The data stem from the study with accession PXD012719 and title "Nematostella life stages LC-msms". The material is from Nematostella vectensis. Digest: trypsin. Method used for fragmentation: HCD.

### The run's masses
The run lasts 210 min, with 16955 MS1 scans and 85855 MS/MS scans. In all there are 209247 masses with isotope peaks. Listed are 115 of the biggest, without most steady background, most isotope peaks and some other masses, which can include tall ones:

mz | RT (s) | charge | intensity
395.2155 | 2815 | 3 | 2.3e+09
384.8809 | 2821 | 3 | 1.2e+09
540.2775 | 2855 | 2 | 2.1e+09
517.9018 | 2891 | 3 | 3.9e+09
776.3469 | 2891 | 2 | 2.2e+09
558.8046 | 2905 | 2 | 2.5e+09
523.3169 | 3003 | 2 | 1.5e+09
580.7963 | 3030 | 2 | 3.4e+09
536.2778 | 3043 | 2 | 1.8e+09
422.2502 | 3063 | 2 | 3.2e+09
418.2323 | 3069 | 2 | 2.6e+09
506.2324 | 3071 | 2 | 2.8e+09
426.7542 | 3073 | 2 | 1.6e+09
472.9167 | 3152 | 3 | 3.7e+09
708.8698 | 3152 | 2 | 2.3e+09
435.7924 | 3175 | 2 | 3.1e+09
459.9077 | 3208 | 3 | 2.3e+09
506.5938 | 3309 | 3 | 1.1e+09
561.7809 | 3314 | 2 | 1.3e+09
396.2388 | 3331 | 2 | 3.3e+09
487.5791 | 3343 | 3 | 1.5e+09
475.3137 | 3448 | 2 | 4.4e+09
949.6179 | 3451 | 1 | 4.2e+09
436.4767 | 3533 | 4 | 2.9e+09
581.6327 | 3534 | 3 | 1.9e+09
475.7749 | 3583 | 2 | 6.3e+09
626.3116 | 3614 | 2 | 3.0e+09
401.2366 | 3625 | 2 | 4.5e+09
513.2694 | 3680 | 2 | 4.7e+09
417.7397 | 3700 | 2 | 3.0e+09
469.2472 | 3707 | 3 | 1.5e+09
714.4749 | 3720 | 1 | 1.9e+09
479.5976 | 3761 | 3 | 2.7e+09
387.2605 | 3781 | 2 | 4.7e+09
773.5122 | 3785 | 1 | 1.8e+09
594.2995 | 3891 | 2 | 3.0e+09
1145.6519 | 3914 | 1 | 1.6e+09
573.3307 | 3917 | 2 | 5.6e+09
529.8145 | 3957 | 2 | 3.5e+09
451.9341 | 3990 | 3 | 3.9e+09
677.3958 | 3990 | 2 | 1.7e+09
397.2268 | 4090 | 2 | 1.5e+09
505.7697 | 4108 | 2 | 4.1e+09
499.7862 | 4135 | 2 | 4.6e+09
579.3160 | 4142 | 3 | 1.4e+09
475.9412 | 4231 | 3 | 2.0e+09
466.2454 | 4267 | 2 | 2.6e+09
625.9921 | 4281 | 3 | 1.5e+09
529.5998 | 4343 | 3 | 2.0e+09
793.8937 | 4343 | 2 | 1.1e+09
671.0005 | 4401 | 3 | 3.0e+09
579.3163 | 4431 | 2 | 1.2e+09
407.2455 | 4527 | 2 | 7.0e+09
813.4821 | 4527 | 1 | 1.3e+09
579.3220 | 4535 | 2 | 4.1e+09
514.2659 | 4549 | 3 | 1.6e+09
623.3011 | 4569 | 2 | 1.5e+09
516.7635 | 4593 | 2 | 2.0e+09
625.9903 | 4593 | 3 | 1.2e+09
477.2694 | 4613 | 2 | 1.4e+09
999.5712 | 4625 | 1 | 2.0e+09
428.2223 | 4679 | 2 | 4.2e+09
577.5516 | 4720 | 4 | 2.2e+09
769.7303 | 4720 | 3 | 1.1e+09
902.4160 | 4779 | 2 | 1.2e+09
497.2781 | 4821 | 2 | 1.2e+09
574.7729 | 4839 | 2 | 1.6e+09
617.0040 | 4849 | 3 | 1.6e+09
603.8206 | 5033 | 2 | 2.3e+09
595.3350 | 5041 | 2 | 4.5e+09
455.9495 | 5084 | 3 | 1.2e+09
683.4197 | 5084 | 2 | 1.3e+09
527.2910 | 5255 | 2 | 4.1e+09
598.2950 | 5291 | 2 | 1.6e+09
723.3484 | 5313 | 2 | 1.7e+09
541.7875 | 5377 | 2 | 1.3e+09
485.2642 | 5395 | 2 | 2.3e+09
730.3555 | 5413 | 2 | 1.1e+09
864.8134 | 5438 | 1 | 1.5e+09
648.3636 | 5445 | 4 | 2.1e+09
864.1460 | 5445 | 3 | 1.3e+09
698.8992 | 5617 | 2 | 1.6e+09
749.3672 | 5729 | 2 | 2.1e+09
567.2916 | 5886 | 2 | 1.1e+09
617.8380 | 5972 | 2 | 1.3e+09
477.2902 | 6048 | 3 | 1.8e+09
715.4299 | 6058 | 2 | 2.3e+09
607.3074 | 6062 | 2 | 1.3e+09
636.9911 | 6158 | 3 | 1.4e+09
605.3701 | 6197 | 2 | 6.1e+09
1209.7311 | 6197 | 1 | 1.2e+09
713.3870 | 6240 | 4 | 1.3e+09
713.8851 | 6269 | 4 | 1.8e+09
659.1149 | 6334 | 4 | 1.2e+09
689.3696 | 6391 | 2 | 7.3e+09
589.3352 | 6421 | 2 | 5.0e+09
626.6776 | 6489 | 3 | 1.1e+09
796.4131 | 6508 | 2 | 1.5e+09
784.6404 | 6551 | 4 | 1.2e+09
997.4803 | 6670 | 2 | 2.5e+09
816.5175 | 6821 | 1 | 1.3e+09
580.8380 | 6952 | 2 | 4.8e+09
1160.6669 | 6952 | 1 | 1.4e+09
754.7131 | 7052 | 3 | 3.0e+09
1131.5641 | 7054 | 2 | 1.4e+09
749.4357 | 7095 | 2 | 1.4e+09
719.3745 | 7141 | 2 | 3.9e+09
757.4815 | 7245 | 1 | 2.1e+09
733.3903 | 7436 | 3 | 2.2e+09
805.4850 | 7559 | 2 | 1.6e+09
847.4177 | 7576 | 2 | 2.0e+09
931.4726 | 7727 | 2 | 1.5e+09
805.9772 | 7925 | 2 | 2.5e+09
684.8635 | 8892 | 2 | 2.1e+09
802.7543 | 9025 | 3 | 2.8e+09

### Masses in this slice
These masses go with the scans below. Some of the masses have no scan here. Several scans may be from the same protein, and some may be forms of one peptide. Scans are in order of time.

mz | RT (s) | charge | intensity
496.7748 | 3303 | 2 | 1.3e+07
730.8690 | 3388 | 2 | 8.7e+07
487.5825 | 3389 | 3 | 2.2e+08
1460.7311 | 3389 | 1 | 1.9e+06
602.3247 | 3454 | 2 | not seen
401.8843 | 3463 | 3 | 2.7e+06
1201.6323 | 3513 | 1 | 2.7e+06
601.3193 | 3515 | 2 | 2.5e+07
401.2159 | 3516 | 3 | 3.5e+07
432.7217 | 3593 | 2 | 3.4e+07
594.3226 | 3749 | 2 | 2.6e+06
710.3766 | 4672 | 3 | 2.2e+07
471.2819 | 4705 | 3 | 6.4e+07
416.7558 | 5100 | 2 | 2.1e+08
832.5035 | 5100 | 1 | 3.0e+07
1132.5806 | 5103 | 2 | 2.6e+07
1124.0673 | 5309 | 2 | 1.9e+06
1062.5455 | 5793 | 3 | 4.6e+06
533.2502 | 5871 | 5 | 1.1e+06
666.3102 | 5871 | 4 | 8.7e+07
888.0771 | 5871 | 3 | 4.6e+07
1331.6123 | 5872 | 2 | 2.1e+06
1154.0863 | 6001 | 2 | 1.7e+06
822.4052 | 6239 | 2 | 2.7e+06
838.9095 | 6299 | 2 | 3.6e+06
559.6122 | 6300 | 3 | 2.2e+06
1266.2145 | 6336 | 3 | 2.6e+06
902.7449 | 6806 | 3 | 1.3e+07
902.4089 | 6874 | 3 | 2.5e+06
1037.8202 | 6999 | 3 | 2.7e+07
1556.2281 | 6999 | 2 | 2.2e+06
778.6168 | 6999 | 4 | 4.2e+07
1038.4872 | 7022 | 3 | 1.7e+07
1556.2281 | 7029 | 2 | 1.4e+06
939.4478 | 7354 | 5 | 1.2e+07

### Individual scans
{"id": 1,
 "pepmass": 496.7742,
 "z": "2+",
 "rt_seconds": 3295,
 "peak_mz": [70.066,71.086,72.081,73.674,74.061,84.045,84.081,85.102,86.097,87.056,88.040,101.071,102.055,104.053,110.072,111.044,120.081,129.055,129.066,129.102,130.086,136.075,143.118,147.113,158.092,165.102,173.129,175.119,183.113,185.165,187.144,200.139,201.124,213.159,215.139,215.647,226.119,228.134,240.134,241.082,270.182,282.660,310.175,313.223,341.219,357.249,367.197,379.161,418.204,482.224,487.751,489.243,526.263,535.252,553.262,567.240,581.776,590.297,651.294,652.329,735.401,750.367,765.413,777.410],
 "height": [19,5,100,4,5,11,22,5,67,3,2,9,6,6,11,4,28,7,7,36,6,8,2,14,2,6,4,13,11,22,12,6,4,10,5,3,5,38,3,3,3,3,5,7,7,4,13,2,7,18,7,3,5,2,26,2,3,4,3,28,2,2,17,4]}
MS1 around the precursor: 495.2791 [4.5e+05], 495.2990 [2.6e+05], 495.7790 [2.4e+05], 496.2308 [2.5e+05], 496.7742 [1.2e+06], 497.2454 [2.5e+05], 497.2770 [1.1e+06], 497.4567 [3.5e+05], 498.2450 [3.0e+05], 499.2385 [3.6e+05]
Suggested sequence: AGVIVAN[Deamidated]GYK (firm, 99%)
Protein: 3-keto-disaccharide hydrolase domain-containing protein (NEMVEDRAFT_v1g246689, A7SQ30)
Interpreted peaks: 147.113 y1, 310.175 y2, 367.197 y3, 482.224 y4, 553.262 y5, 652.329 y6, 765.413 y7, 129.066 b2, 228.134 b3, 341.219 b4, 129.102 y1-H2O, 130.086 y1-NH3, 101.071 a2, 200.139 a3, 313.223 a4, 185.165 int. VI-CO, 213.159 int. VI, 270.182 int. GVI, 72.081 imm. V, 84.081 imm. K-NH3, 86.097 imm. L/I, 136.075 imm. Y

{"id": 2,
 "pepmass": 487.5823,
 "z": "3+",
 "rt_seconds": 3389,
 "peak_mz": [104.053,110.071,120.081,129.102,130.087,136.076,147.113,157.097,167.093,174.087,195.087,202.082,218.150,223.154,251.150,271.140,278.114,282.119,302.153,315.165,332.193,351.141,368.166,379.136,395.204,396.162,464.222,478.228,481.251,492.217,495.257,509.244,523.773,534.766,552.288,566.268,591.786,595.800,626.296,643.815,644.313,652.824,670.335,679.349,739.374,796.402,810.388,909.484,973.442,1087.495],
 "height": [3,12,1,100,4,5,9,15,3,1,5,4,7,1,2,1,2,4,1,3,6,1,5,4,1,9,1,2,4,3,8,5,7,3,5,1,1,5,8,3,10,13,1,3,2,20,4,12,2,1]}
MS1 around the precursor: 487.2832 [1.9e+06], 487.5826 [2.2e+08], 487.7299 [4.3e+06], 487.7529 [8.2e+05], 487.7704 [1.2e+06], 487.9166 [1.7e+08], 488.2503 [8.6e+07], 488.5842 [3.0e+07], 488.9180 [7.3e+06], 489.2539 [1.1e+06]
Suggested sequence: GVNSGHLGLMYNAK (firm, 99%)
Protein: 3-keto-disaccharide hydrolase domain-containing protein (NEMVEDRAFT_v1g246689, A7SQ30)
Interpreted peaks: 147.113 y1, 218.150 y2, 332.193 y3, 495.257 y4, 626.296 y5, 739.374 y6, 796.402 y7, 909.484 y8, 523.773 y9^2+, 552.288 y10^2+, 595.800 y11^2+, 652.824 y12^2+, 157.097 b2, 271.140 b3, 130.087 y1-NH3, 315.165 y3-NH3, 478.228 y4-NH3, 643.815 y12-H2O^2+, 644.313 y12-NH3^2+, 129.102 a2, 167.093 int. GH-CO, 174.087 int. NS-CO, 195.087 int. GH, 202.082 int. NS, 223.154 int. HL-CO, 251.150 int. HL, 278.114 int. YN, 282.119 int. SGH, 302.153 int. GLM, 395.204 int. SGHL, 396.162 int. NSGH, 104.053 imm. M, 110.071 imm. H, 136.076 imm. Y

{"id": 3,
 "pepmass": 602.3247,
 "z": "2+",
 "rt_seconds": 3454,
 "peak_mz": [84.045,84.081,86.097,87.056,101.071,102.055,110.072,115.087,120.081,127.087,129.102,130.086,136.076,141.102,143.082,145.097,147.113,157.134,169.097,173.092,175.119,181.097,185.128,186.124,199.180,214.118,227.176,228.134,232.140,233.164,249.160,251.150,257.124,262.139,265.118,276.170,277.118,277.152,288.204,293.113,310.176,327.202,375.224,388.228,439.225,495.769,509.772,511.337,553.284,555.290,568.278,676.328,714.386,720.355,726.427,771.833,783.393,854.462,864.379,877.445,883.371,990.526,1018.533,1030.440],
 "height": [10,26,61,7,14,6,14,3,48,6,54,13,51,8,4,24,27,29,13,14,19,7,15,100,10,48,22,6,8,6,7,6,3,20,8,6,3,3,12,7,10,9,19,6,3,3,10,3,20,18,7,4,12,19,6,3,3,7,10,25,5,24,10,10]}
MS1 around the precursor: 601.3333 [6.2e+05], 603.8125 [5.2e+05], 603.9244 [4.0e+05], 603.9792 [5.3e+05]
Suggested sequence: NVIYFKEYK (firm, 99%)
Protein: 3-keto-disaccharide hydrolase domain-containing protein (NEMVEDRAFT_v1g246689, A7SQ30)
Interpreted peaks: 147.113 y1, 310.176 y2, 714.386 y5, 877.445 y6, 990.526 y7, 495.769 y7^2+, 214.118 b2, 327.202 b3, 129.102 y1-H2O, 130.086 y1-NH3, 87.056 a1, 186.124 a2, 249.160 int. IY-CO, 265.118 int. EY-CO, 276.170 int. FK, 277.152 int. IY, 293.113 int. EY, 568.278 int. YFKE, 84.045 imm. E-H2O, 84.081 imm. K-NH3, 86.097 imm. L/I, 102.055 imm. E, 120.081 imm. F, 136.076 imm. Y

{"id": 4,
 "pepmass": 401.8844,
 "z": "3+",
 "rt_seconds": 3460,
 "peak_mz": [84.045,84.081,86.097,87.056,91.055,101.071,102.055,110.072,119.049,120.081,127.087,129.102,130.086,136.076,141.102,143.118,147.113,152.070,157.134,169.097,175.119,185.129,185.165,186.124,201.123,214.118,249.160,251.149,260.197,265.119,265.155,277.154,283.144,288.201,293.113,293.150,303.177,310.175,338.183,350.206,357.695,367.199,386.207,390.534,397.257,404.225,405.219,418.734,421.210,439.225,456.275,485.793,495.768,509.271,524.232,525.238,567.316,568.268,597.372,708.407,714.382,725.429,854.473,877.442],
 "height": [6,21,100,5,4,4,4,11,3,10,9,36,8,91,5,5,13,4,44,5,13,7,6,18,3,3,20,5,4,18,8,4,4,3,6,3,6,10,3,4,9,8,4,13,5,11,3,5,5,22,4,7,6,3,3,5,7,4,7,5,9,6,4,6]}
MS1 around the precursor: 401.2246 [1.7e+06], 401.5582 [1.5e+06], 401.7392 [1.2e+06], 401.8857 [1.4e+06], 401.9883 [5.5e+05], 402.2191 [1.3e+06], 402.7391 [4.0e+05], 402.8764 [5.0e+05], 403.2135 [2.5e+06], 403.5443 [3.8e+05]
The same neutral mass as scan 3, at another charge and at about the same time. Shared peaks include scan 3's b2, y1, y2, y5, y6 and y7^2+.
Suggested sequence: NVIYFKEYK (firm, 99%)
Protein: 3-keto-disaccharide hydrolase domain-containing protein (NEMVEDRAFT_v1g246689, A7SQ30)
Interpreted peaks: 147.113 y1, 310.175 y2, 567.316 y4, 714.382 y5, 357.695 y5^2+, 877.442 y6, 495.768 y7^2+, 214.118 b2, 129.102 y1-H2O, 130.086 y1-NH3, 293.150 y2-NH3, 421.210 y3-H2O, 87.056 a1, 186.124 a2, 249.160 int. IY-CO, 265.119 int. EY-CO, 277.154 int. IY, 293.113 int. EY, 84.045 imm. E-H2O, 84.081 imm. K-NH3, 86.097 imm. L/I, 102.055 imm. E, 120.081 imm. F, 136.076 imm. Y

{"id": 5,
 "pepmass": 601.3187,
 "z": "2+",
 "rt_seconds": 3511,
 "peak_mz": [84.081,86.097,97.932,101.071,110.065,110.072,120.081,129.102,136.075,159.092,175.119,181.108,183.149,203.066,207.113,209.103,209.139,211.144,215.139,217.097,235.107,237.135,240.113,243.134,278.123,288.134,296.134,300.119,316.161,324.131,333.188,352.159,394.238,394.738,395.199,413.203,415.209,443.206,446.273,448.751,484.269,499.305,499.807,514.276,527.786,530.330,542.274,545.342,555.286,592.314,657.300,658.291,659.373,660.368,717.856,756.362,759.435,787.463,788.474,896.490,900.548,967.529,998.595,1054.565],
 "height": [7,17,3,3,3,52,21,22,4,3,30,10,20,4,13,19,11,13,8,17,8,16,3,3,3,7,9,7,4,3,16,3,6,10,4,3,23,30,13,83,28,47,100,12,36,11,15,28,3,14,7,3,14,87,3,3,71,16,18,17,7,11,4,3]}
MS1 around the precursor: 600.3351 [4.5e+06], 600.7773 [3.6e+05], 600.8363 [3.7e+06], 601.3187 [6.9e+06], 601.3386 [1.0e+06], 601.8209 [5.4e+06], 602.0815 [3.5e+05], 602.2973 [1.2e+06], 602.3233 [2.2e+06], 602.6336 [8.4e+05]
Suggested sequence: FSAHVDVIGTR (firm, 99%)
Protein: 3-keto-disaccharide hydrolase domain-containing protein (NEMVEDRAFT_v1g246689, A7SQ30)
Interpreted peaks: 175.119 y1, 333.188 y3, 446.273 y4, 545.342 y5, 660.368 y6, 759.435 y7, 896.490 y8, 448.751 y8^2+, 967.529 y9, 484.269 y9^2+, 1054.565 y10, 527.786 y10^2+, 235.107 b2, 443.206 b4, 542.274 b5, 657.300 b6, 756.362 b7, 316.161 y3-NH3, 217.097 b2-H2O, 288.134 b3-H2O, 207.113 a2, 415.209 a4, 514.276 a5, 592.314 parent-H2O^2+, 181.108 int. AH-CO, 209.103 int. AH, 209.139 int. HV-CO, 237.135 int. HV, 278.123 int. SAH-H2O, 296.134 int. SAH, 352.159 int. HVD, 86.097 imm. L/I, 110.072 imm. H, 120.081 imm. F

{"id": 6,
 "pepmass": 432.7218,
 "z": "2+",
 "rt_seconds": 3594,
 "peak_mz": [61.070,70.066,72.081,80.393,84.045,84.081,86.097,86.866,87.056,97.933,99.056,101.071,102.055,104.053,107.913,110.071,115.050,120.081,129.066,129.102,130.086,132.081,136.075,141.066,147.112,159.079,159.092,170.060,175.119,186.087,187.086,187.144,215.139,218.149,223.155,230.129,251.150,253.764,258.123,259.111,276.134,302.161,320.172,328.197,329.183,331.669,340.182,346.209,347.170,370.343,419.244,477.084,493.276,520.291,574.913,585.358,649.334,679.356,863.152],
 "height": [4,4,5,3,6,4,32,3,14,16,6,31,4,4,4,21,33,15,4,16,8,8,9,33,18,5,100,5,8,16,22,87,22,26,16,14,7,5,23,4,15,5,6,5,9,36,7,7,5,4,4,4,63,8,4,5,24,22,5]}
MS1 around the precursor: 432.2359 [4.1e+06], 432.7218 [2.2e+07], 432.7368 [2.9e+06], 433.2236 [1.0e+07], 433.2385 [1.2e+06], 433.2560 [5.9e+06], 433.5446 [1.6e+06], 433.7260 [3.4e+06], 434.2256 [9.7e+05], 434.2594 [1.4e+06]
Suggested sequence: GGAWFQAK (firm, 99%)
Protein: 3-keto-disaccharide hydrolase domain-containing protein (NEMVEDRAFT_v1g246689, A7SQ30)
Interpreted peaks: 147.112 y1, 218.149 y2, 346.209 y3, 493.276 y4, 679.356 y5, 340.182 y5^2+, 115.050 b2, 186.087 b3, 129.102 y1-H2O, 130.086 y1-NH3, 328.197 y3-H2O, 329.183 y3-NH3, 331.669 y5-NH3^2+, 87.056 a2, 129.066 int. GA, 230.129 int. AW-CO, 258.123 int. AW, 276.134 int. FQ, 347.170 int. FQA, 84.045 imm. Q-NH3, 84.081 imm. K-NH3, 101.071 imm. Q, 120.081 imm. F, 159.092 imm. W

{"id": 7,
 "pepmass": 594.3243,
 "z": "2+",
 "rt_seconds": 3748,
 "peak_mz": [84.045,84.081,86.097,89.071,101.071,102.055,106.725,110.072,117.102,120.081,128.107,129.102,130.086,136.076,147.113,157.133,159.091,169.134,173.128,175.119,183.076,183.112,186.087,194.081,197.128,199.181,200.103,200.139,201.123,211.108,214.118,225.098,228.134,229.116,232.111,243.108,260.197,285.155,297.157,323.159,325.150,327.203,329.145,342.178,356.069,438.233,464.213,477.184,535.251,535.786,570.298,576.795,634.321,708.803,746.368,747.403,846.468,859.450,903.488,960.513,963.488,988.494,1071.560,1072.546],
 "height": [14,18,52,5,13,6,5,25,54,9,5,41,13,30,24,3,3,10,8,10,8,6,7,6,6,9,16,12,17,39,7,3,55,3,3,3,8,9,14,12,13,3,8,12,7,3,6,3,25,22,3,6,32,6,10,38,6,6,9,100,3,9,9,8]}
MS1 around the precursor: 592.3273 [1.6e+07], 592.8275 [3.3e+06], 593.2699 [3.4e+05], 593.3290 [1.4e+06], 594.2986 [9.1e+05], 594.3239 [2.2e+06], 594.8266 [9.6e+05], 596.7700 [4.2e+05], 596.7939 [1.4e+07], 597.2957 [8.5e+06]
Suggested sequence: VQGGVIVAN[Ammonia-loss]GYK (fair, 70%)
Protein: 3-keto-disaccharide hydrolase domain-containing protein (NEMVEDRAFT_v1g246689, A7SQ30), if the peptide is right
Interpreted peaks: 147.113 y1, 464.213 y4, 535.251 y5, 634.321 y6, 747.403 y7, 846.468 y8, 903.488 y9, 960.513 y10, 228.134 b2, 285.155 b3, 342.178 b4, 129.102 y1-H2O, 130.086 y1-NH3, 211.108 b2-NH3, 325.150 b4-NH3, 200.139 a2, 186.087 int. QG, 214.118 int. GGV, 243.108 int. QGG, 327.203 int. GGVI, 84.045 imm. Q-NH3, 84.081 imm. K-NH3, 86.097 imm. L/I, 101.071 imm. Q, 136.076 imm. Y

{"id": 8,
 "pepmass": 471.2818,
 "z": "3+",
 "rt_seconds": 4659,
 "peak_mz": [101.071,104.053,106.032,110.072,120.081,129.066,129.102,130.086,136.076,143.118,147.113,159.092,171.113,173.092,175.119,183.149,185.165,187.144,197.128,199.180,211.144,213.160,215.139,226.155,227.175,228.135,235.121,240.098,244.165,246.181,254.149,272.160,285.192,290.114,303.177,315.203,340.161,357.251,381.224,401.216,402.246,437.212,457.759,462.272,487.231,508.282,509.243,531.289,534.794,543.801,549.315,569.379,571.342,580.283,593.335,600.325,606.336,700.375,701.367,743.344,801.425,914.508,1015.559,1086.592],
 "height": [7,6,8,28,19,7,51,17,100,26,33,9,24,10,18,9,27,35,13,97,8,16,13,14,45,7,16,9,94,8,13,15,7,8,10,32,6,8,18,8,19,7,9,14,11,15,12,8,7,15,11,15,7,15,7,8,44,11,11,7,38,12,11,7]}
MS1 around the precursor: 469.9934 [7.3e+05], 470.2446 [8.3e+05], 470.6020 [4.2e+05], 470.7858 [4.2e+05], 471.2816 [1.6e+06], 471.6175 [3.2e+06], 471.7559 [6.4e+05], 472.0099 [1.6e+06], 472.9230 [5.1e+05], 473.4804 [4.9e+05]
Suggested sequence: ILVATITTHFPAK (good, 95%) or ILVATITTHFAPK (speculative, 5%)
Two adjacent residues could be the other way round.
Protein: 3-keto-disaccharide hydrolase domain-containing protein (NEMVEDRAFT_v1g246689, A7SQ30)
Interpreted peaks (first sequence): 147.113 y1, 315.203 y3, 462.272 y4, 700.375 y6, 801.425 y7, 401.216 y7^2+, 914.508 y8, 457.759 y8^2+, 1015.559 y9, 508.282 y9^2+, 1086.592 y10, 543.801 y10^2+, 593.335 y11^2+, 227.175 b2, 549.315 b10^2+, 129.102 y1-H2O, 130.086 y1-NH3, 534.794 y10-H2O^2+, 199.180 a2, 254.149 int. VAT-H2O, 272.160 int. VAT, 340.161 int. TTH, 487.231 int. TTHF, 110.072 imm. H, 120.081 imm. F

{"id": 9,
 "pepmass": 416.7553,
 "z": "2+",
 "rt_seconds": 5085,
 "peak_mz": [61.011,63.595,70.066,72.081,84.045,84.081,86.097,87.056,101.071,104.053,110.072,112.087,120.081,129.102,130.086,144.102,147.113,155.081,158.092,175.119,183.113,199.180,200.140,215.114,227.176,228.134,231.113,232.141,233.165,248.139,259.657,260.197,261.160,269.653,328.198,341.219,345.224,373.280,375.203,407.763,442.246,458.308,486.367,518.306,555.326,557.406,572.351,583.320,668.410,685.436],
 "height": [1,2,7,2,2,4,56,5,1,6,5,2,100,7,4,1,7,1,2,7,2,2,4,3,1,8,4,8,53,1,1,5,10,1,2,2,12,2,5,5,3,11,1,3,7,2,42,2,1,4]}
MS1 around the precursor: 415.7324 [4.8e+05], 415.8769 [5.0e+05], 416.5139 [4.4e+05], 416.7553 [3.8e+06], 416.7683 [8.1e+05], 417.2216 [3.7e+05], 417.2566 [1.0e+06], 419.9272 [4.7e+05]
Suggested sequence: FLNLIGR (firm, 99%)
Protein: 3-keto-disaccharide hydrolase domain-containing protein (NEMVEDRAFT_v1g246689, A7SQ30)
Interpreted peaks: 175.119 y1, 232.141 y2, 345.224 y3, 458.308 y4, 572.351 y5, 685.436 y6, 261.160 b2, 375.203 b3, 158.092 y1-NH3, 215.114 y2-NH3, 328.198 y3-NH3, 555.326 y5-NH3, 668.410 y6-NH3, 233.165 a2, 199.180 int. LI-CO, 200.140 int. LN-CO, 227.176 int. LI, 228.134 int. LN, 341.219 int. LNL, 86.097 imm. L/I, 87.056 imm. N, 112.087 imm. R-NH3, 120.081 imm. F

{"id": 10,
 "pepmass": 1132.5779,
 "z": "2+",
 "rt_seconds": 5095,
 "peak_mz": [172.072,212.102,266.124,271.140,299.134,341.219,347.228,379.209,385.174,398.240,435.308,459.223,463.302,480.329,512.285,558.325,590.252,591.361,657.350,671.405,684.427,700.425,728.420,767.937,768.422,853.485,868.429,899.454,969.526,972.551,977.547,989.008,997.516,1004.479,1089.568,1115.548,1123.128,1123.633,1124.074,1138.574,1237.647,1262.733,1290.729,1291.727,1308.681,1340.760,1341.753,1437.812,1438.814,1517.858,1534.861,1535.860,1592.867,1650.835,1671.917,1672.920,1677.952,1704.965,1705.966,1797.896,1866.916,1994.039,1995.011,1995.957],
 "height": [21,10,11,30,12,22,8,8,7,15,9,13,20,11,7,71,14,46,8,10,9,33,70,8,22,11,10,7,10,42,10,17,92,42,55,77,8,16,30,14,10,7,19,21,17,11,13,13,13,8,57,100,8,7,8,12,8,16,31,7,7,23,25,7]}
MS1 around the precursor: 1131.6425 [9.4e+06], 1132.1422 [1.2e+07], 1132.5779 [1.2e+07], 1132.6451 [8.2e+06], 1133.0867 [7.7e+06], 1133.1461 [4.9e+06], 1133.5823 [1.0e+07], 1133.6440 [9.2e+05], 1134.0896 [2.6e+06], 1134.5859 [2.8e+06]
Suggested sequence: NGVPVFDNLAVNRPC[Carbamidomethyl]VNGPPK (good, 90%)
Protein: 3-keto-disaccharide hydrolase domain-containing protein (NEMVEDRAFT_v1g246689, A7SQ30)
Interpreted peaks: 341.219 y3, 398.240 y4, 512.285 y5, 868.429 y8, 1138.574 y10, 1237.647 y11, 1308.681 y12, 1650.835 y15, 1797.896 y16, 899.454 y16^2+, 1994.039 y18, 997.516 y18^2+, 172.072 b2, 271.140 b3, 1866.916 b17, 989.008 y18-NH3^2+, 1124.074 parent-NH3^2+, 459.223 int. PVFD

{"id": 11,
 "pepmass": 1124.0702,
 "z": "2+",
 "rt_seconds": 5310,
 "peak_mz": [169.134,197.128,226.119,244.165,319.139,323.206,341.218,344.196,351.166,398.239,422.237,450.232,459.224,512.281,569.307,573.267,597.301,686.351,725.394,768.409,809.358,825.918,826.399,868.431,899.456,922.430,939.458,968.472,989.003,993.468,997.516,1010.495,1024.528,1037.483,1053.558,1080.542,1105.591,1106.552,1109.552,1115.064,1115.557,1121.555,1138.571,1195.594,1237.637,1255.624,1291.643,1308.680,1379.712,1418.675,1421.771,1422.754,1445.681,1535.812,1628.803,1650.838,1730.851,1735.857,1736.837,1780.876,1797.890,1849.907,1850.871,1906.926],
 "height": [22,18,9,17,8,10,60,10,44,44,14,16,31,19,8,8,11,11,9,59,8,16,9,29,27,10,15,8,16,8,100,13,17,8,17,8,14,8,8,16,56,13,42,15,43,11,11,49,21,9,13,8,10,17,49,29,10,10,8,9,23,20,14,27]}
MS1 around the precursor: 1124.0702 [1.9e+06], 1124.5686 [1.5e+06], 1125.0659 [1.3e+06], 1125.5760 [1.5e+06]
Relative to scan 10, this peptide measures about 17.02 Da lighter. Shared peaks include scan 10's y8, y10, y11, y12, y15, y16, y16^2+ and y18^2+. Moved by the same mass: scan 10's b17 to 1849.907.
Suggested sequence: N[Ammonia-loss]GVPVFDNLAVNRPC[Carbamidomethyl]VNGPPK (fair, 70%)
Protein: 3-keto-disaccharide hydrolase domain-containing protein (NEMVEDRAFT_v1g246689, A7SQ30), if the peptide is right
Interpreted peaks: 244.165 y2, 341.218 y3, 398.239 y4, 512.281 y5, 868.431 y8, 1024.528 y9, 1138.571 y10, 1237.637 y11, 1308.680 y12, 1421.771 y13, 1535.812 y14, 768.409 y14^2+, 1650.838 y15, 825.918 y15^2+, 1797.890 y16, 899.456 y16^2+, 997.516 y18^2+, 351.166 b4, 450.232 b5, 597.301 b6, 939.458 b9, 1010.495 b10, 1109.552 b11, 1379.712 b13, 1735.857 b16, 1849.907 b17, 1906.926 b18, 323.206 y3-H2O, 1121.555 y10-NH3, 1291.643 y12-NH3, 1780.876 y16-NH3, 989.003 y18-NH3^2+, 809.358 b8-NH3, 922.430 b9-NH3, 993.468 b10-NH3, 226.119 a3, 422.237 a5, 569.307 a6, 1115.064 parent-H2O^2+, 1115.557 parent-NH3^2+, 169.134 int. VP-CO, 197.128 int. VP, 344.196 int. PVF, 459.224 int. PVFD, 573.267 int. PVFDN, 686.351 int. PVFDNL

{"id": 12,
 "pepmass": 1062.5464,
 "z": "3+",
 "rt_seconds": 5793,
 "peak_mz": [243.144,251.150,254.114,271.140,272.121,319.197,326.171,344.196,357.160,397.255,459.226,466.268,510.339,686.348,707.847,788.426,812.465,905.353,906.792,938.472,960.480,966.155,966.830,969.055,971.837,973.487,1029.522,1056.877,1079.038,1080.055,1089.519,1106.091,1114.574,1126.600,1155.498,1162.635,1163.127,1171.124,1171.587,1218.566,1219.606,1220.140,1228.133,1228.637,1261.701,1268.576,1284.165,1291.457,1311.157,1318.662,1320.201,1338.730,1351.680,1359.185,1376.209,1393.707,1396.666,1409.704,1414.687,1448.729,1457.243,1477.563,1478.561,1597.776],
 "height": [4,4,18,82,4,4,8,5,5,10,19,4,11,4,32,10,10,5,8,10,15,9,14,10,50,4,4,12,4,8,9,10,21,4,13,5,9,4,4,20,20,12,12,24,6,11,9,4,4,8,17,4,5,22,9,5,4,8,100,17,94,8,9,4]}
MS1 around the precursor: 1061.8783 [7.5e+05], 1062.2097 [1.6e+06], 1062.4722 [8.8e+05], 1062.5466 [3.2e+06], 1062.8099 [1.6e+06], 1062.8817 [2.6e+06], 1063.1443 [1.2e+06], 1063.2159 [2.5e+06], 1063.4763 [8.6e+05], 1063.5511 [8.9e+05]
Suggested sequence: NGVPVFDNLAVNRPC[Carbamidomethyl]VNGPPKGQTWFTAK isolated at M+2 (good, 90%)
Protein: 3-keto-disaccharide hydrolase domain-containing protein (NEMVEDRAFT_v1g246689, A7SQ30)
Interpreted peaks: 319.197 y3, 466.268 y4, 938.472 y8, 1029.522 y18^2+, 1114.574 y20^2+, 1171.124 y21^2+, 1228.133 y22^2+, 1359.185 y24^2+, 1457.243 y26^2+, 971.837 y26^3+, 271.140 b3, 1126.600 b11, 1448.729 y26-NH3^2+, 254.114 b3-NH3, 243.144 a3, 344.196 int. PVF, 357.160 int. PC[Carbamidomethyl]V, 459.226 int. PVFD, 686.348 int. PVFDNL, 1228.637 y22^2+ isotope

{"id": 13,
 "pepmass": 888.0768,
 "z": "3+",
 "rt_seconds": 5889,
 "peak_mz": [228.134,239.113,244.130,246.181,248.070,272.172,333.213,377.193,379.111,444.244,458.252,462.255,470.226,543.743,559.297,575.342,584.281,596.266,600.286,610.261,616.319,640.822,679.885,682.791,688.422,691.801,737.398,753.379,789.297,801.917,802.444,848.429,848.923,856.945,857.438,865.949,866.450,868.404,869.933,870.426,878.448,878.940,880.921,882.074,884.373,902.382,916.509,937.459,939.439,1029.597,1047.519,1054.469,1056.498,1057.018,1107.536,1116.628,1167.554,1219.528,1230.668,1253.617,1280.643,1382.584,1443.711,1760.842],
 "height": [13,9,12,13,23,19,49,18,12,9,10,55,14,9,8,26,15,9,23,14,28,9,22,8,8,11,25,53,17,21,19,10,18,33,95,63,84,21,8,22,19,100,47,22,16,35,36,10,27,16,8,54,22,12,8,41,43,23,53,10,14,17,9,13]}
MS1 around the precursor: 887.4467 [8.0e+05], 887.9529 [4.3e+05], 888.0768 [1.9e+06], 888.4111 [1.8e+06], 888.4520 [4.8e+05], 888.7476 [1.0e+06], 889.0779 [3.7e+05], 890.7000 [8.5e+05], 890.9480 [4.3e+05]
Suggested sequence: SC[Carbamidomethyl]MATHTLPGYYLLDADHGTWPR (firm, 99%)
Protein: 3-keto-disaccharide hydrolase domain-containing protein (NEMVEDRAFT_v1g246689, A7SQ30)
Interpreted peaks: 272.172 y2, 458.252 y3, 559.297 y4, 616.319 y5, 753.379 y6, 377.193 y6^2+, 868.404 y7, 939.439 y8, 470.226 y8^2+, 1054.469 y9, 1167.554 y10, 584.281 y10^2+, 1280.643 y11, 640.822 y11^2+, 1443.711 y12, 1760.842 y15, 880.921 y15^2+, 937.459 y16^2+, 248.070 b2, 379.111 b3, 789.297 b7, 902.382 b8, 1219.528 b11, 610.261 b11^2+, 1382.584 b12, 691.801 b12^2+, 1047.519 y18-H2O^2+, 884.373 b8-H2O, 682.791 b12-H2O^2+, 882.074 parent-H2O^3+, 239.113 int. TH

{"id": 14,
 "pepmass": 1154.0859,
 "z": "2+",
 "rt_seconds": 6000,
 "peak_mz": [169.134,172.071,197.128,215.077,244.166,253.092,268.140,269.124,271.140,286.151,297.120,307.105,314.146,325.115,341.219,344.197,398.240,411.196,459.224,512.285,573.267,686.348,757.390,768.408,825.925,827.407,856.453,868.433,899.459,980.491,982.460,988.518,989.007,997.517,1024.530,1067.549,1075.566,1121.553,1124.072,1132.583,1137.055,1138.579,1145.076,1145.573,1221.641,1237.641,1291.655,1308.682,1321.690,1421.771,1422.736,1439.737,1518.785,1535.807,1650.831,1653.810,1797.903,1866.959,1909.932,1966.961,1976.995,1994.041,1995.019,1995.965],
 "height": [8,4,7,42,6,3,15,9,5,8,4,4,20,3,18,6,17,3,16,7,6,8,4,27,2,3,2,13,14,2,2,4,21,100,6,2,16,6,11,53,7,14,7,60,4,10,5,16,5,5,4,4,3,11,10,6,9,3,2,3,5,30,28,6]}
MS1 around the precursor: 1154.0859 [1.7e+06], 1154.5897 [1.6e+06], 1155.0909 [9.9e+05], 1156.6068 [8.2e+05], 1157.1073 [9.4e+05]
Relative to scan 10, this peptide measures about 43.02 Da heavier. Shared peaks include that scan's y10, y11, y12, y15, y16, y16^2+, y18 and y18^2+. Shifted by that mass: scan 10's b17 to 1909.932.
Suggested sequence: [Carbamyl]-NGVPVFDNLAVNRPC[Carbamidomethyl]VNGPPK (good, 85%)
Protein: 3-keto-disaccharide hydrolase domain-containing protein (NEMVEDRAFT_v1g246689, A7SQ30)
Interpreted peaks: 244.166 y2, 341.219 y3, 398.240 y4, 512.285 y5, 868.433 y8, 1024.530 y9, 1138.579 y10, 1237.641 y11, 1308.682 y12, 1421.771 y13, 1535.807 y14, 768.408 y14^2+, 1650.831 y15, 825.925 y15^2+, 1797.903 y16, 899.459 y16^2+, 1994.041 y18, 997.517 y18^2+, 1075.566 y20^2+, 215.077 b2, 314.146 b3, 411.196 b4, 1439.737 b13, 1909.932 b17, 1966.961 b18, 1121.553 y10-NH3, 1291.655 y12-NH3, 1976.995 y18-NH3, 988.518 y18-H2O^2+, 989.007 y18-NH3^2+, 297.120 b3-NH3, 982.460 b9-NH3, 1518.785 b14-H2O, 286.151 a3, 1145.076 parent-H2O^2+, 1145.573 parent-NH3^2+, 169.134 int. VP-CO, 172.071 int. NG, 197.128 int. VP, 269.124 int. NGP, 271.140 int. VNG, 344.197 int. PVF, 459.224 int. PVFD, 573.267 int. PVFDN, 686.348 int. PVFDNL

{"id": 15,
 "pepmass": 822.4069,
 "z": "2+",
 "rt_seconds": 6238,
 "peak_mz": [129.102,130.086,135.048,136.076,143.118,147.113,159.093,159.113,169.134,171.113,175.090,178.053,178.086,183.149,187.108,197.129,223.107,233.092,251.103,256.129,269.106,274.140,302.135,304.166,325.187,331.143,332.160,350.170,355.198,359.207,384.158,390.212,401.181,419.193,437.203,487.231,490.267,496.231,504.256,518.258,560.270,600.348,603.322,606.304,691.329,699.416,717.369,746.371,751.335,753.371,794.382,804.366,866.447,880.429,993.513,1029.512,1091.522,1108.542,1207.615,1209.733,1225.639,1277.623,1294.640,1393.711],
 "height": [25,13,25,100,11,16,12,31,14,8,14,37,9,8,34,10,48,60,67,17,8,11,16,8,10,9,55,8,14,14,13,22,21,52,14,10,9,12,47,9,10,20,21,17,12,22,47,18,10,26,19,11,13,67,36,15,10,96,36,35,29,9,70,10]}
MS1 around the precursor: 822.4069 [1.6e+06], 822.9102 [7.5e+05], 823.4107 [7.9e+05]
Suggested sequence: YSVSVDLYNVNGWK (firm, 99%)
Protein: 3-keto-disaccharide hydrolase domain-containing protein (NEMVEDRAFT_v1g246689, A7SQ30)
Interpreted peaks: 147.113 y1, 390.212 y3, 504.256 y4, 603.322 y5, 717.369 y6, 880.429 y7, 993.513 y8, 1108.542 y9, 1207.615 y10, 1294.640 y11, 1393.711 y12, 251.103 b2, 350.170 b3, 437.203 b4, 129.102 y1-H2O, 130.086 y1-NH3, 487.231 y4-NH3, 1091.522 y9-NH3, 1277.623 y11-NH3, 233.092 b2-H2O, 332.160 b3-H2O, 419.193 b4-H2O, 518.258 b5-H2O, 746.371 b7-H2O, 223.107 a2, 159.113 int. SV-CO, 187.108 int. SV, 256.129 int. SVS-H2O, 274.140 int. SVS, 302.135 int. SVD, 490.267 int. LYNV, 136.076 imm. Y, 159.093 imm. W

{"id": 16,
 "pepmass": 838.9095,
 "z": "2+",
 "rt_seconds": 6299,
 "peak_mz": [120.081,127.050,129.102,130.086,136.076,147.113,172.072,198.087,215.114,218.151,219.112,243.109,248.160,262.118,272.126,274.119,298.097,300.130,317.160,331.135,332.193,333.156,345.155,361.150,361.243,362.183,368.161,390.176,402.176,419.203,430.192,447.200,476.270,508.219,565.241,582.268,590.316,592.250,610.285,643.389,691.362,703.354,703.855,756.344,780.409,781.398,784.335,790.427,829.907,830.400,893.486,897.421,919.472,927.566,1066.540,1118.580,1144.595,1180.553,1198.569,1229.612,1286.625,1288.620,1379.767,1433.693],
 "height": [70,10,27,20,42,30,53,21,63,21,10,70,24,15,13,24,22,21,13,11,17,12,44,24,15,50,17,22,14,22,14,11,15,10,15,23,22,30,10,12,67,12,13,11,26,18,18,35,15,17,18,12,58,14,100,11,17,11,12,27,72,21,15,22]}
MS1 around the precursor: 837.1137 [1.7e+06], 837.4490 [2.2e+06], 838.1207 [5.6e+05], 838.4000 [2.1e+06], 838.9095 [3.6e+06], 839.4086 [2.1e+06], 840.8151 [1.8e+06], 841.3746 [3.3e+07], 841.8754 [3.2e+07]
Suggested sequence: DGVNFGH[Carbamidomethyl]LGLMFNAK (fair, 75%)
Protein: 3-keto-disaccharide hydrolase domain-containing protein (NEMVEDRAFT_v1g246689, A7SQ30), if the peptide is right
Interpreted peaks: 147.113 y1, 218.151 y2, 332.193 y3, 780.409 y7, 893.486 y8, 1144.595 y10, 703.354 y12^2+, 781.398 y14^2+, 272.126 b3, 784.335 b7, 897.421 b8, 1198.569 b11, 129.102 y1-H2O, 130.086 y1-NH3, 368.161 b4-H2O, 1180.553 b11-H2O, 756.344 a7, 829.907 parent-H2O^2+, 830.400 parent-NH3^2+, 333.156 int. FNA, 120.081 imm. F, 703.855 y12^2+ isotope

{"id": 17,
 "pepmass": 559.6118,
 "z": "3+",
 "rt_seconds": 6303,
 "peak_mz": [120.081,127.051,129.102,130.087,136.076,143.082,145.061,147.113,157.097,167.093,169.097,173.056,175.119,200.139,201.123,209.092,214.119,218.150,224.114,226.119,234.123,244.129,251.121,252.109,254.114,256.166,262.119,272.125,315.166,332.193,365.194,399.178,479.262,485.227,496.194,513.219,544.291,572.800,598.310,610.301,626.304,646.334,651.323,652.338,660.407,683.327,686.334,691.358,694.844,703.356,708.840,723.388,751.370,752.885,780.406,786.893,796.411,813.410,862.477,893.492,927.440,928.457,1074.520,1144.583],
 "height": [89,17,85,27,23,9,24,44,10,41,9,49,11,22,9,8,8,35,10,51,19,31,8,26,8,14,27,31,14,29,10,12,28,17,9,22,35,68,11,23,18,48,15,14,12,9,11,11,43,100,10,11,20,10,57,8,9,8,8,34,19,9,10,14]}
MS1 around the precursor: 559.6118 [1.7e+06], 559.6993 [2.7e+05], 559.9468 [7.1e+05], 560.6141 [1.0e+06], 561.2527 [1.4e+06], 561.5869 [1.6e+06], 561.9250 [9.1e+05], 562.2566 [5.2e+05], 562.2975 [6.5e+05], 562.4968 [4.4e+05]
Suggested sequence: DGVNFGH[Carbamidomethyl]LGLMFNAK (good, 90%)
Protein: 3-keto-disaccharide hydrolase domain-containing protein (NEMVEDRAFT_v1g246689, A7SQ30)
Interpreted peaks: 147.113 y1, 218.150 y2, 332.193 y3, 479.262 y4, 610.301 y5, 723.388 y6, 780.406 y7, 893.492 y8, 544.291 y9^2+, 572.800 y10^2+, 646.334 y11^2+, 703.356 y12^2+, 752.885 y13^2+, 173.056 b2, 272.125 b3, 129.102 y1-H2O, 130.087 y1-NH3, 200.139 y2-H2O, 201.123 y2-NH3, 315.166 y3-NH3, 694.844 y12-NH3^2+, 254.114 b3-H2O, 145.061 a2, 244.129 a3, 157.097 int. GV, 214.119 int. VN, 224.114 int. GH[Carbamidomethyl]-CO, 234.123 int. NF-CO, 252.109 int. GH[Carbamidomethyl], 262.119 int. NF, 365.194 int. GH[Carbamidomethyl]L, 399.178 int. FGH[Carbamidomethyl], 513.219 int. NFGH[Carbamidomethyl], 120.081 imm. F

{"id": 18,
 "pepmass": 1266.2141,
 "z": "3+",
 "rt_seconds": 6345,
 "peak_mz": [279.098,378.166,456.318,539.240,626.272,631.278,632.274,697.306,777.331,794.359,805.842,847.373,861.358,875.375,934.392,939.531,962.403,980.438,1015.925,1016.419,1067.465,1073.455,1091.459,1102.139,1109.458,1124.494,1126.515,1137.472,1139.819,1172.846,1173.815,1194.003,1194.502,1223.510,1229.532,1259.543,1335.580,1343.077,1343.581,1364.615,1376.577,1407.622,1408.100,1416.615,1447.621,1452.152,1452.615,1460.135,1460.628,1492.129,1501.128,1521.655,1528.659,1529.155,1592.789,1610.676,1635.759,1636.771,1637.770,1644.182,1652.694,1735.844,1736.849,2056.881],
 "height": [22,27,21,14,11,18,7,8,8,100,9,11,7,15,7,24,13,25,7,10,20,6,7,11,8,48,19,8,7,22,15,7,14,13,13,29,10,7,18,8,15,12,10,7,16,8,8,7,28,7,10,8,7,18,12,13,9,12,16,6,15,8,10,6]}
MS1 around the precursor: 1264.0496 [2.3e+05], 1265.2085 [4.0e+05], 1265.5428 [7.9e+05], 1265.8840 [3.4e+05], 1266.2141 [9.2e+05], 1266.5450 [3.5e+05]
Suggested sequence: YDVLSC[Carbamidomethyl]HSFNLANNQYEQYADHGSWPASGFC[Carbamidomethyl]R isolated at M+3 (good, 95%)
Protein: 3-keto-disaccharide hydrolase domain-containing protein (NEMVEDRAFT_v1g246689, A7SQ30)
Interpreted peaks: 539.240 y4, 626.272 y5, 697.306 y6, 794.359 y7, 980.438 y8, 1067.465 y9, 1124.494 y10, 631.278 y11^2+, 1376.577 y12, 1447.621 y13, 1610.676 y14, 805.842 y14^2+, 934.392 y16^2+, 1015.925 y17^2+, 1194.003 y20^2+, 1343.077 y23^2+, 1416.615 y24^2+, 1460.135 y25^2+, 1528.659 y26^2+, 279.098 b2, 378.166 b3, 875.375 b7, 962.403 b8, 1109.458 b9, 1223.510 b10, 1407.622 b12, 1335.580 b22^2+, 777.331 y7-NH3, 861.358 y15-NH3^2+, 1408.100 y24-NH3^2+, 1091.459 b9-H2O, 1492.129 b25-NH3^2+, 847.373 a7, 1259.543 parent-NH3^3+, 1016.419 y17^2+ isotope, 1194.502 y20^2+ isotope, 1343.581 y23^2+ isotope, 1460.628 y25^2+ isotope, 1529.155 y26^2+ isotope

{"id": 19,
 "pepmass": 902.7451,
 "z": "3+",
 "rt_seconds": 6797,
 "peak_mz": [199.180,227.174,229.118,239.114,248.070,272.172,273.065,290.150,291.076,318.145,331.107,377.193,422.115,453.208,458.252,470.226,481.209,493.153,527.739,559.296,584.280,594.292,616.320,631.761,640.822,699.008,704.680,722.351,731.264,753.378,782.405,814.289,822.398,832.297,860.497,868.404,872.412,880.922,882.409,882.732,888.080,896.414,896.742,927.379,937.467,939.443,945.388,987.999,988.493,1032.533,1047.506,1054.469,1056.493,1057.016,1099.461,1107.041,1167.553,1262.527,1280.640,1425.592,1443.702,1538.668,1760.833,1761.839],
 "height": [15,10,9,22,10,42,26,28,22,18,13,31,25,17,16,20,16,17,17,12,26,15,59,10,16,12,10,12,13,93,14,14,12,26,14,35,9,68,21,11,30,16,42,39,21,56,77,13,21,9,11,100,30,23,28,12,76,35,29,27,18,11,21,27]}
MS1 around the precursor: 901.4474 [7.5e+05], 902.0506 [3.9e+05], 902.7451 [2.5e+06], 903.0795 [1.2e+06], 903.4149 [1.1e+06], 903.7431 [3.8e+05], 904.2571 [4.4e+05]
Suggested sequence: [Formyl]-SC[Carbamidomethyl]M[Oxidation]ATHTLPGYYLLDADHGTWPR (speculative, 35%) or S[Formyl]C[Carbamidomethyl]M[Oxidation]ATHTLPGYYLLDADHGTWPR (speculative, 10%) or SC[Carbamidomethyl]M[Oxidation]AT[Formyl]HTLPGYYLLDADHGTWPR (speculative, 5%)
Same sequence; the site is what is uncertain.
Protein: 3-keto-disaccharide hydrolase domain-containing protein (NEMVEDRAFT_v1g246689, A7SQ30), if the peptide is right
Interpreted peaks (first sequence): 272.172 y2, 458.252 y3, 559.296 y4, 616.320 y5, 753.378 y6, 377.193 y6^2+, 868.404 y7, 939.443 y8, 470.226 y8^2+, 1054.469 y9, 527.739 y9^2+, 1167.553 y10, 584.280 y10^2+, 1280.640 y11, 640.822 y11^2+, 1443.702 y12, 722.351 y12^2+, 1760.833 y15, 880.922 y15^2+, 937.467 y16^2+, 1107.041 y19^2+, 872.412 y15-NH3^2+, 1047.506 y18-H2O^2+, 248.070 a2, 896.742 parent-H2O^3+, 199.180 int. LL-CO, 227.174 int. LL, 229.118 int. LD, 239.114 int. TH, 318.145 int. PGY, 481.209 int. PGYY, 594.292 int. PGYYL, 1761.839 y15 isotope

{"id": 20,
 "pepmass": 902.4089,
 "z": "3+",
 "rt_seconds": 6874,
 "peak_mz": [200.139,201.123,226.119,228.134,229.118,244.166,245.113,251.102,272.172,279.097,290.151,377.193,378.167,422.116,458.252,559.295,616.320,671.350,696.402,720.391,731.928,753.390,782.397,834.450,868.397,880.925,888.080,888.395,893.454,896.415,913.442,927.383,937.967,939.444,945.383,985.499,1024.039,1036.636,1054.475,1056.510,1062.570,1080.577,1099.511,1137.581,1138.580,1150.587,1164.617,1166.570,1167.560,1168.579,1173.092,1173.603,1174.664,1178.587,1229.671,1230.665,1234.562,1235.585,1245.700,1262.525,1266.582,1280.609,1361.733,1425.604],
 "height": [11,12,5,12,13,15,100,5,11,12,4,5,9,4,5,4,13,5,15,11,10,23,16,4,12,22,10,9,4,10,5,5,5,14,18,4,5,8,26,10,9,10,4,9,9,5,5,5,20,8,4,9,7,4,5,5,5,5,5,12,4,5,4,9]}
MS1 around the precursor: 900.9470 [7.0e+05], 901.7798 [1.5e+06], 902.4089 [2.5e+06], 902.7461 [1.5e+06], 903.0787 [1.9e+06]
Compared with scan 13, this peptide measures about 43.00 Da heavier. The peaks in common include scan 13's y5, y6, y6^2+, y7, y8, y9, y10 and y15^2+. Moved by the same mass: scan 13's b3 to 422.116, b8 to 945.383, b11 to 1262.525, b12 to 1425.604.
Suggested sequence: [Carbamyl]-SC[Carbamidomethyl]MATHTLPGYYLLDADHGTWPR (fair, 75%)
Protein: 3-keto-disaccharide hydrolase domain-containing protein (NEMVEDRAFT_v1g246689, A7SQ30), if the peptide is right
Interpreted peaks: 272.172 y2, 458.252 y3, 559.295 y4, 616.320 y5, 753.390 y6, 377.193 y6^2+, 868.397 y7, 939.444 y8, 1054.475 y9, 1167.560 y10, 880.925 y15^2+, 1056.510 y18^2+, 422.116 b3, 945.383 b8, 1262.525 b11, 1425.604 b12, 927.383 b8-H2O, 896.415 parent-H2O^3+

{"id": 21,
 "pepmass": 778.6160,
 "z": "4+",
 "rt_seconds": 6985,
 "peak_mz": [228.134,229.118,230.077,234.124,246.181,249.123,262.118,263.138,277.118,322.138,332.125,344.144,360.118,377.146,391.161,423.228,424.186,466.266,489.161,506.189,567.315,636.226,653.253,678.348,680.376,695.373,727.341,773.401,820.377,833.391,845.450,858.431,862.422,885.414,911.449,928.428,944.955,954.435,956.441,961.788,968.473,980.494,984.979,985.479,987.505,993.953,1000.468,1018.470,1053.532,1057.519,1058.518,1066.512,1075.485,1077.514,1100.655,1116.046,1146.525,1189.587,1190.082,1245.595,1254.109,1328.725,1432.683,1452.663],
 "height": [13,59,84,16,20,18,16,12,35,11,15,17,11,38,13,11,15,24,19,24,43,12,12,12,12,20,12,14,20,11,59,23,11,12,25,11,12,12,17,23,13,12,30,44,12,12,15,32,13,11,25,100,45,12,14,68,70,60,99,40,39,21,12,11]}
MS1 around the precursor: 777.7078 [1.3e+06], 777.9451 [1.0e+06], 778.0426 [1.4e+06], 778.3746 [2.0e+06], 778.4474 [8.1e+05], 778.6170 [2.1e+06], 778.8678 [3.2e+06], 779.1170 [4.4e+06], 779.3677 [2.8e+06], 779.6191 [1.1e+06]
Suggested sequence: DIDNFEFVYFRPHWVAGC[Carbamidomethyl]YQTGYVK (firm, 99%)
Protein: 3-keto-disaccharide hydrolase domain-containing protein (NEMVEDRAFT_v1g246689, A7SQ30)
Interpreted peaks: 246.181 y2, 466.266 y4, 567.315 y5, 695.373 y6, 858.431 y7, 1018.470 y8, 1075.485 y9, 1146.525 y10, 1245.595 y11, 833.391 y14^2+, 911.449 y15^2+, 984.979 y16^2+, 1066.512 y17^2+, 1116.046 y18^2+, 1189.587 y19^2+, 1254.109 y20^2+, 885.414 y21^3+, 961.788 y23^3+, 229.118 b2, 344.144 b3, 678.348 y6-NH3, 1000.468 y8-H2O, 1057.519 y17-H2O^2+, 228.134 int. VAG, 230.077 int. DN, 234.124 int. NF-CO, 249.123 int. FE-CO, 262.118 int. NF, 263.138 int. VY, 277.118 int. FE, 322.138 int. TGY, 377.146 int. DNF, 391.161 int. NFE, 424.186 int. FEF, 506.189 int. DNFE, 985.479 y16^2+ isotope, 1190.082 y19^2+ isotope

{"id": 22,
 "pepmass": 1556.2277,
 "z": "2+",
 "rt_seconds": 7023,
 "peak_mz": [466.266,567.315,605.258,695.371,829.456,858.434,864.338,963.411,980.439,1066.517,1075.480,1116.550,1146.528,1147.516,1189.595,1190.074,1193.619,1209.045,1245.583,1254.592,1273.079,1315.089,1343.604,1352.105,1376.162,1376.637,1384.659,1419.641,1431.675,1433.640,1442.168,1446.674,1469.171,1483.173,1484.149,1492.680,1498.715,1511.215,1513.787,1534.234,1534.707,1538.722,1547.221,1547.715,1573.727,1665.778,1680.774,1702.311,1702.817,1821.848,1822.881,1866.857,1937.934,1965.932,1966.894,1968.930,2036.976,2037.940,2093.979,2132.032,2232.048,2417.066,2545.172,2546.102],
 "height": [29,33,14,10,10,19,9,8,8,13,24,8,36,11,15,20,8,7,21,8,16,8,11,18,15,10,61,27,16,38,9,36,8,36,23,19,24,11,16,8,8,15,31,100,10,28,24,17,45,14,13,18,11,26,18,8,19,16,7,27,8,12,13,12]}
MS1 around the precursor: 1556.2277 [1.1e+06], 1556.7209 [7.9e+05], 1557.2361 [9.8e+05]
Same neutral mass as scan 21, at another charge. Shared peaks include that scan's y5, y6, y7, y9, y10, y11, y17^2+ and y19^2+.
Suggested sequence: DIDNFEFVYFRPHWVAGC[Carbamidomethyl]YQTGYVK (firm, 99%)
Protein: 3-keto-disaccharide hydrolase domain-containing protein (NEMVEDRAFT_v1g246689, A7SQ30)
Interpreted peaks: 466.266 y4, 567.315 y5, 695.371 y6, 858.434 y7, 1075.480 y9, 1146.528 y10, 1245.583 y11, 1431.675 y12, 1665.778 y14, 1968.930 y16, 2132.032 y17, 1066.517 y17^2+, 1189.595 y19^2+, 1384.659 y22^2+, 1442.168 y23^2+, 1498.715 y24^2+, 605.258 b5, 980.439 b8, 1446.674 b11, 1680.774 b13, 1866.857 b14, 1965.932 b15, 2036.976 b16, 2093.979 b17, 2417.066 b19, 1209.045 b19^2+, 2545.172 b20, 1273.079 b20^2+, 1352.105 b22^2+, 1433.640 b23^2+, 1483.173 b24^2+, 1376.162 y22-NH3^2+, 864.338 b7-NH3, 963.411 b8-NH3, 1315.089 b21-NH3^2+, 1343.604 b22-NH3^2+, 1937.934 a15, 1547.221 parent-H2O^2+, 1547.715 parent-NH3^2+

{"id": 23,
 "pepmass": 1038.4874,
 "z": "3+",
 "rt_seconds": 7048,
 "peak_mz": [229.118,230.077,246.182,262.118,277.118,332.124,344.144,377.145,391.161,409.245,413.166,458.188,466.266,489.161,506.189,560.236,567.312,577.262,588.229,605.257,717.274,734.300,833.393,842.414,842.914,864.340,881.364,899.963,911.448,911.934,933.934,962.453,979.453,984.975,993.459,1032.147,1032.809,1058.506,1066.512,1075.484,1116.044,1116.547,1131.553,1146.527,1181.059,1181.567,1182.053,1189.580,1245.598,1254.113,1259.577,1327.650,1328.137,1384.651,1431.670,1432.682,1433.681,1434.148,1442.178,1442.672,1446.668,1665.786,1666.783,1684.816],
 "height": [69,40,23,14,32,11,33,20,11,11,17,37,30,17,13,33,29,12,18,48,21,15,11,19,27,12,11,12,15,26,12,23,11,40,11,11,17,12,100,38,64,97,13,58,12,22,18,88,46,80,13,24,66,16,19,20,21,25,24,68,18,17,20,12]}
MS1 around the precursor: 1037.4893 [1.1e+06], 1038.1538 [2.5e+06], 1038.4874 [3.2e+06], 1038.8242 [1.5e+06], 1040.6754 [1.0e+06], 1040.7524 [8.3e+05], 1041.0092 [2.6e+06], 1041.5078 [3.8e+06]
Suggested sequence: DIDNFEFVYFRPHWVAGC[Carbamidomethyl]YQTGYVK isolated at M+2 (firm, 99%)
Protein: 3-keto-disaccharide hydrolase domain-containing protein (NEMVEDRAFT_v1g246689, A7SQ30)
Interpreted peaks: 246.182 y2, 409.245 y3, 466.266 y4, 567.312 y5, 1075.484 y9, 1146.527 y10, 1245.598 y11, 1431.670 y12, 1665.786 y14, 833.393 y14^2+, 911.448 y15^2+, 984.975 y16^2+, 1066.512 y17^2+, 1116.044 y18^2+, 1189.580 y19^2+, 1254.113 y20^2+, 1327.650 y21^2+, 1384.651 y22^2+, 1442.178 y23^2+, 229.118 b2, 344.144 b3, 458.188 b4, 605.257 b5, 734.300 b6, 881.364 b7, 1446.668 b11, 933.934 b14^2+, 1181.059 y19-NH3^2+, 588.229 b5-NH3, 717.274 b6-NH3, 864.340 b7-NH3, 577.262 a5, 1032.147 parent-NH3^3+, 230.077 int. DN, 262.118 int. NF, 277.118 int. FE, 377.145 int. DNF, 391.161 int. NFE, 506.189 int. DNFE, 1116.547 y18^2+ isotope, 1181.567 y19-NH3^2+ isotope, 1432.682 y12 isotope, 1433.681 y12 2nd isotope, 1442.672 y23^2+ isotope, 1666.783 y14 isotope

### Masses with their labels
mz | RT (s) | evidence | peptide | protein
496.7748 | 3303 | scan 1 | AGVIVAN[Deamidated]GYK | 3-keto-disaccharide hydrolase domain-containing protein (A7SQ30)
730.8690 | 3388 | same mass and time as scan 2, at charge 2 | GVNSGHLGLMYNAK | 3-keto-disaccharide hydrolase domain-containing protein (A7SQ30)
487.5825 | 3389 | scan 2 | GVNSGHLGLMYNAK | 3-keto-disaccharide hydrolase domain-containing protein (A7SQ30)
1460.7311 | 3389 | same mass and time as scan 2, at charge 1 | GVNSGHLGLMYNAK | 3-keto-disaccharide hydrolase domain-containing protein (A7SQ30)
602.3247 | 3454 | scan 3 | NVIYFKEYK | 3-keto-disaccharide hydrolase domain-containing protein (A7SQ30)
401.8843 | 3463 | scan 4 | NVIYFKEYK | 3-keto-disaccharide hydrolase domain-containing protein (A7SQ30)
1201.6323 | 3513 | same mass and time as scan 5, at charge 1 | FSAHVDVIGTR | 3-keto-disaccharide hydrolase domain-containing protein (A7SQ30)
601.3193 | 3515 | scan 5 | FSAHVDVIGTR | 3-keto-disaccharide hydrolase domain-containing protein (A7SQ30)
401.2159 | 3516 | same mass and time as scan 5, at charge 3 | FSAHVDVIGTR | 3-keto-disaccharide hydrolase domain-containing protein (A7SQ30)
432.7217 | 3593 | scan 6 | GGAWFQAK | 3-keto-disaccharide hydrolase domain-containing protein (A7SQ30)
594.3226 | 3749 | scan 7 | VQGGVIVAN[Ammonia-loss]GYK (uncertain) | 3-keto-disaccharide hydrolase domain-containing protein (A7SQ30), if the peptide is right
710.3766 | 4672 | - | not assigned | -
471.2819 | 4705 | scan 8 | ILVATITTHFPAK | 3-keto-disaccharide hydrolase domain-containing protein (A7SQ30)
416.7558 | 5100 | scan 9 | FLNLIGR | 3-keto-disaccharide hydrolase domain-containing protein (A7SQ30)
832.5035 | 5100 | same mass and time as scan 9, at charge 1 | FLNLIGR | 3-keto-disaccharide hydrolase domain-containing protein (A7SQ30)
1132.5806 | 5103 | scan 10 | NGVPVFDNLAVNRPC[Carbamidomethyl]VNGPPK | 3-keto-disaccharide hydrolase domain-containing protein (A7SQ30)
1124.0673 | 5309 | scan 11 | N[Ammonia-loss]GVPVFDNLAVNRPC[Carbamidomethyl]VNGPPK (uncertain) | 3-keto-disaccharide hydrolase domain-containing protein (A7SQ30), if the peptide is right
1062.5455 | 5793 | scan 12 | NGVPVFDNLAVNRPC[Carbamidomethyl]VNGPPKGQTWFTAK isolated at M+2 | 3-keto-disaccharide hydrolase domain-containing protein (A7SQ30)
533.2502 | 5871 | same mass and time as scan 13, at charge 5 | SC[Carbamidomethyl]MATHTLPGYYLLDADHGTWPR | 3-keto-disaccharide hydrolase domain-containing protein (A7SQ30)
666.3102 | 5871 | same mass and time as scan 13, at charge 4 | SC[Carbamidomethyl]MATHTLPGYYLLDADHGTWPR | 3-keto-disaccharide hydrolase domain-containing protein (A7SQ30)
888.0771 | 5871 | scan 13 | SC[Carbamidomethyl]MATHTLPGYYLLDADHGTWPR | 3-keto-disaccharide hydrolase domain-containing protein (A7SQ30)
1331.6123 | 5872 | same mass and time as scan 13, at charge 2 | SC[Carbamidomethyl]MATHTLPGYYLLDADHGTWPR | 3-keto-disaccharide hydrolase domain-containing protein (A7SQ30)
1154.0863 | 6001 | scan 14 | [Carbamyl]-NGVPVFDNLAVNRPC[Carbamidomethyl]VNGPPK | 3-keto-disaccharide hydrolase domain-containing protein (A7SQ30)
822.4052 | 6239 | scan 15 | YSVSVDLYNVNGWK | 3-keto-disaccharide hydrolase domain-containing protein (A7SQ30)
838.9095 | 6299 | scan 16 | DGVNFGH[Carbamidomethyl]LGLMFNAK (uncertain) | 3-keto-disaccharide hydrolase domain-containing protein (A7SQ30), if the peptide is right
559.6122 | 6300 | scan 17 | DGVNFGH[Carbamidomethyl]LGLMFNAK | 3-keto-disaccharide hydrolase domain-containing protein (A7SQ30)
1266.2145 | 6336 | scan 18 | YDVLSC[Carbamidomethyl]HSFNLANNQYEQYADHGSWPASGFC[Carbamidomethyl]R isolated at M+3 | 3-keto-disaccharide hydrolase domain-containing protein (A7SQ30)
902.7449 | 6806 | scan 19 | [Formyl]-SC[Carbamidomethyl]M[Oxidation]ATHTLPGYYLLDADHGTWPR (only a guess) | 3-keto-disaccharide hydrolase domain-containing protein (A7SQ30), if the peptide is right
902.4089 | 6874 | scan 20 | [Carbamyl]-SC[Carbamidomethyl]MATHTLPGYYLLDADHGTWPR (uncertain) | 3-keto-disaccharide hydrolase domain-containing protein (A7SQ30), if the peptide is right
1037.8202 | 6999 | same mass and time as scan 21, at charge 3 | DIDNFEFVYFRPHWVAGC[Carbamidomethyl]YQTGYVK | 3-keto-disaccharide hydrolase domain-containing protein (A7SQ30)
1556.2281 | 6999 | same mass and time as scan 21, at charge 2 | DIDNFEFVYFRPHWVAGC[Carbamidomethyl]YQTGYVK | 3-keto-disaccharide hydrolase domain-containing protein (A7SQ30)
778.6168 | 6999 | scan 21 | DIDNFEFVYFRPHWVAGC[Carbamidomethyl]YQTGYVK | 3-keto-disaccharide hydrolase domain-containing protein (A7SQ30)
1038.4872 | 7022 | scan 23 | DIDNFEFVYFRPHWVAGC[Carbamidomethyl]YQTGYVK isolated at M+2 | 3-keto-disaccharide hydrolase domain-containing protein (A7SQ30)
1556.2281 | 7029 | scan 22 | DIDNFEFVYFRPHWVAGC[Carbamidomethyl]YQTGYVK | 3-keto-disaccharide hydrolase domain-containing protein (A7SQ30)
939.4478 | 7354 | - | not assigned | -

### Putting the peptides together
- Scans 1, 2, 3, 4, 5, 6, 8, 9, 10, 12, 13, 14, 15, 17, 18, 21, 22 and 23: 14 peptides of 3-keto-disaccharide hydrolase domain-containing protein (NEMVEDRAFT_v1g246689, A7SQ30). These scans cover residues 24-55, 144-151, 181-190, 213-235, 258-279, 329-339, 347-359, 372-380 and 433-514 of its 748 residues. Scans 7, 11, 16, 19 and 20 may belong here too.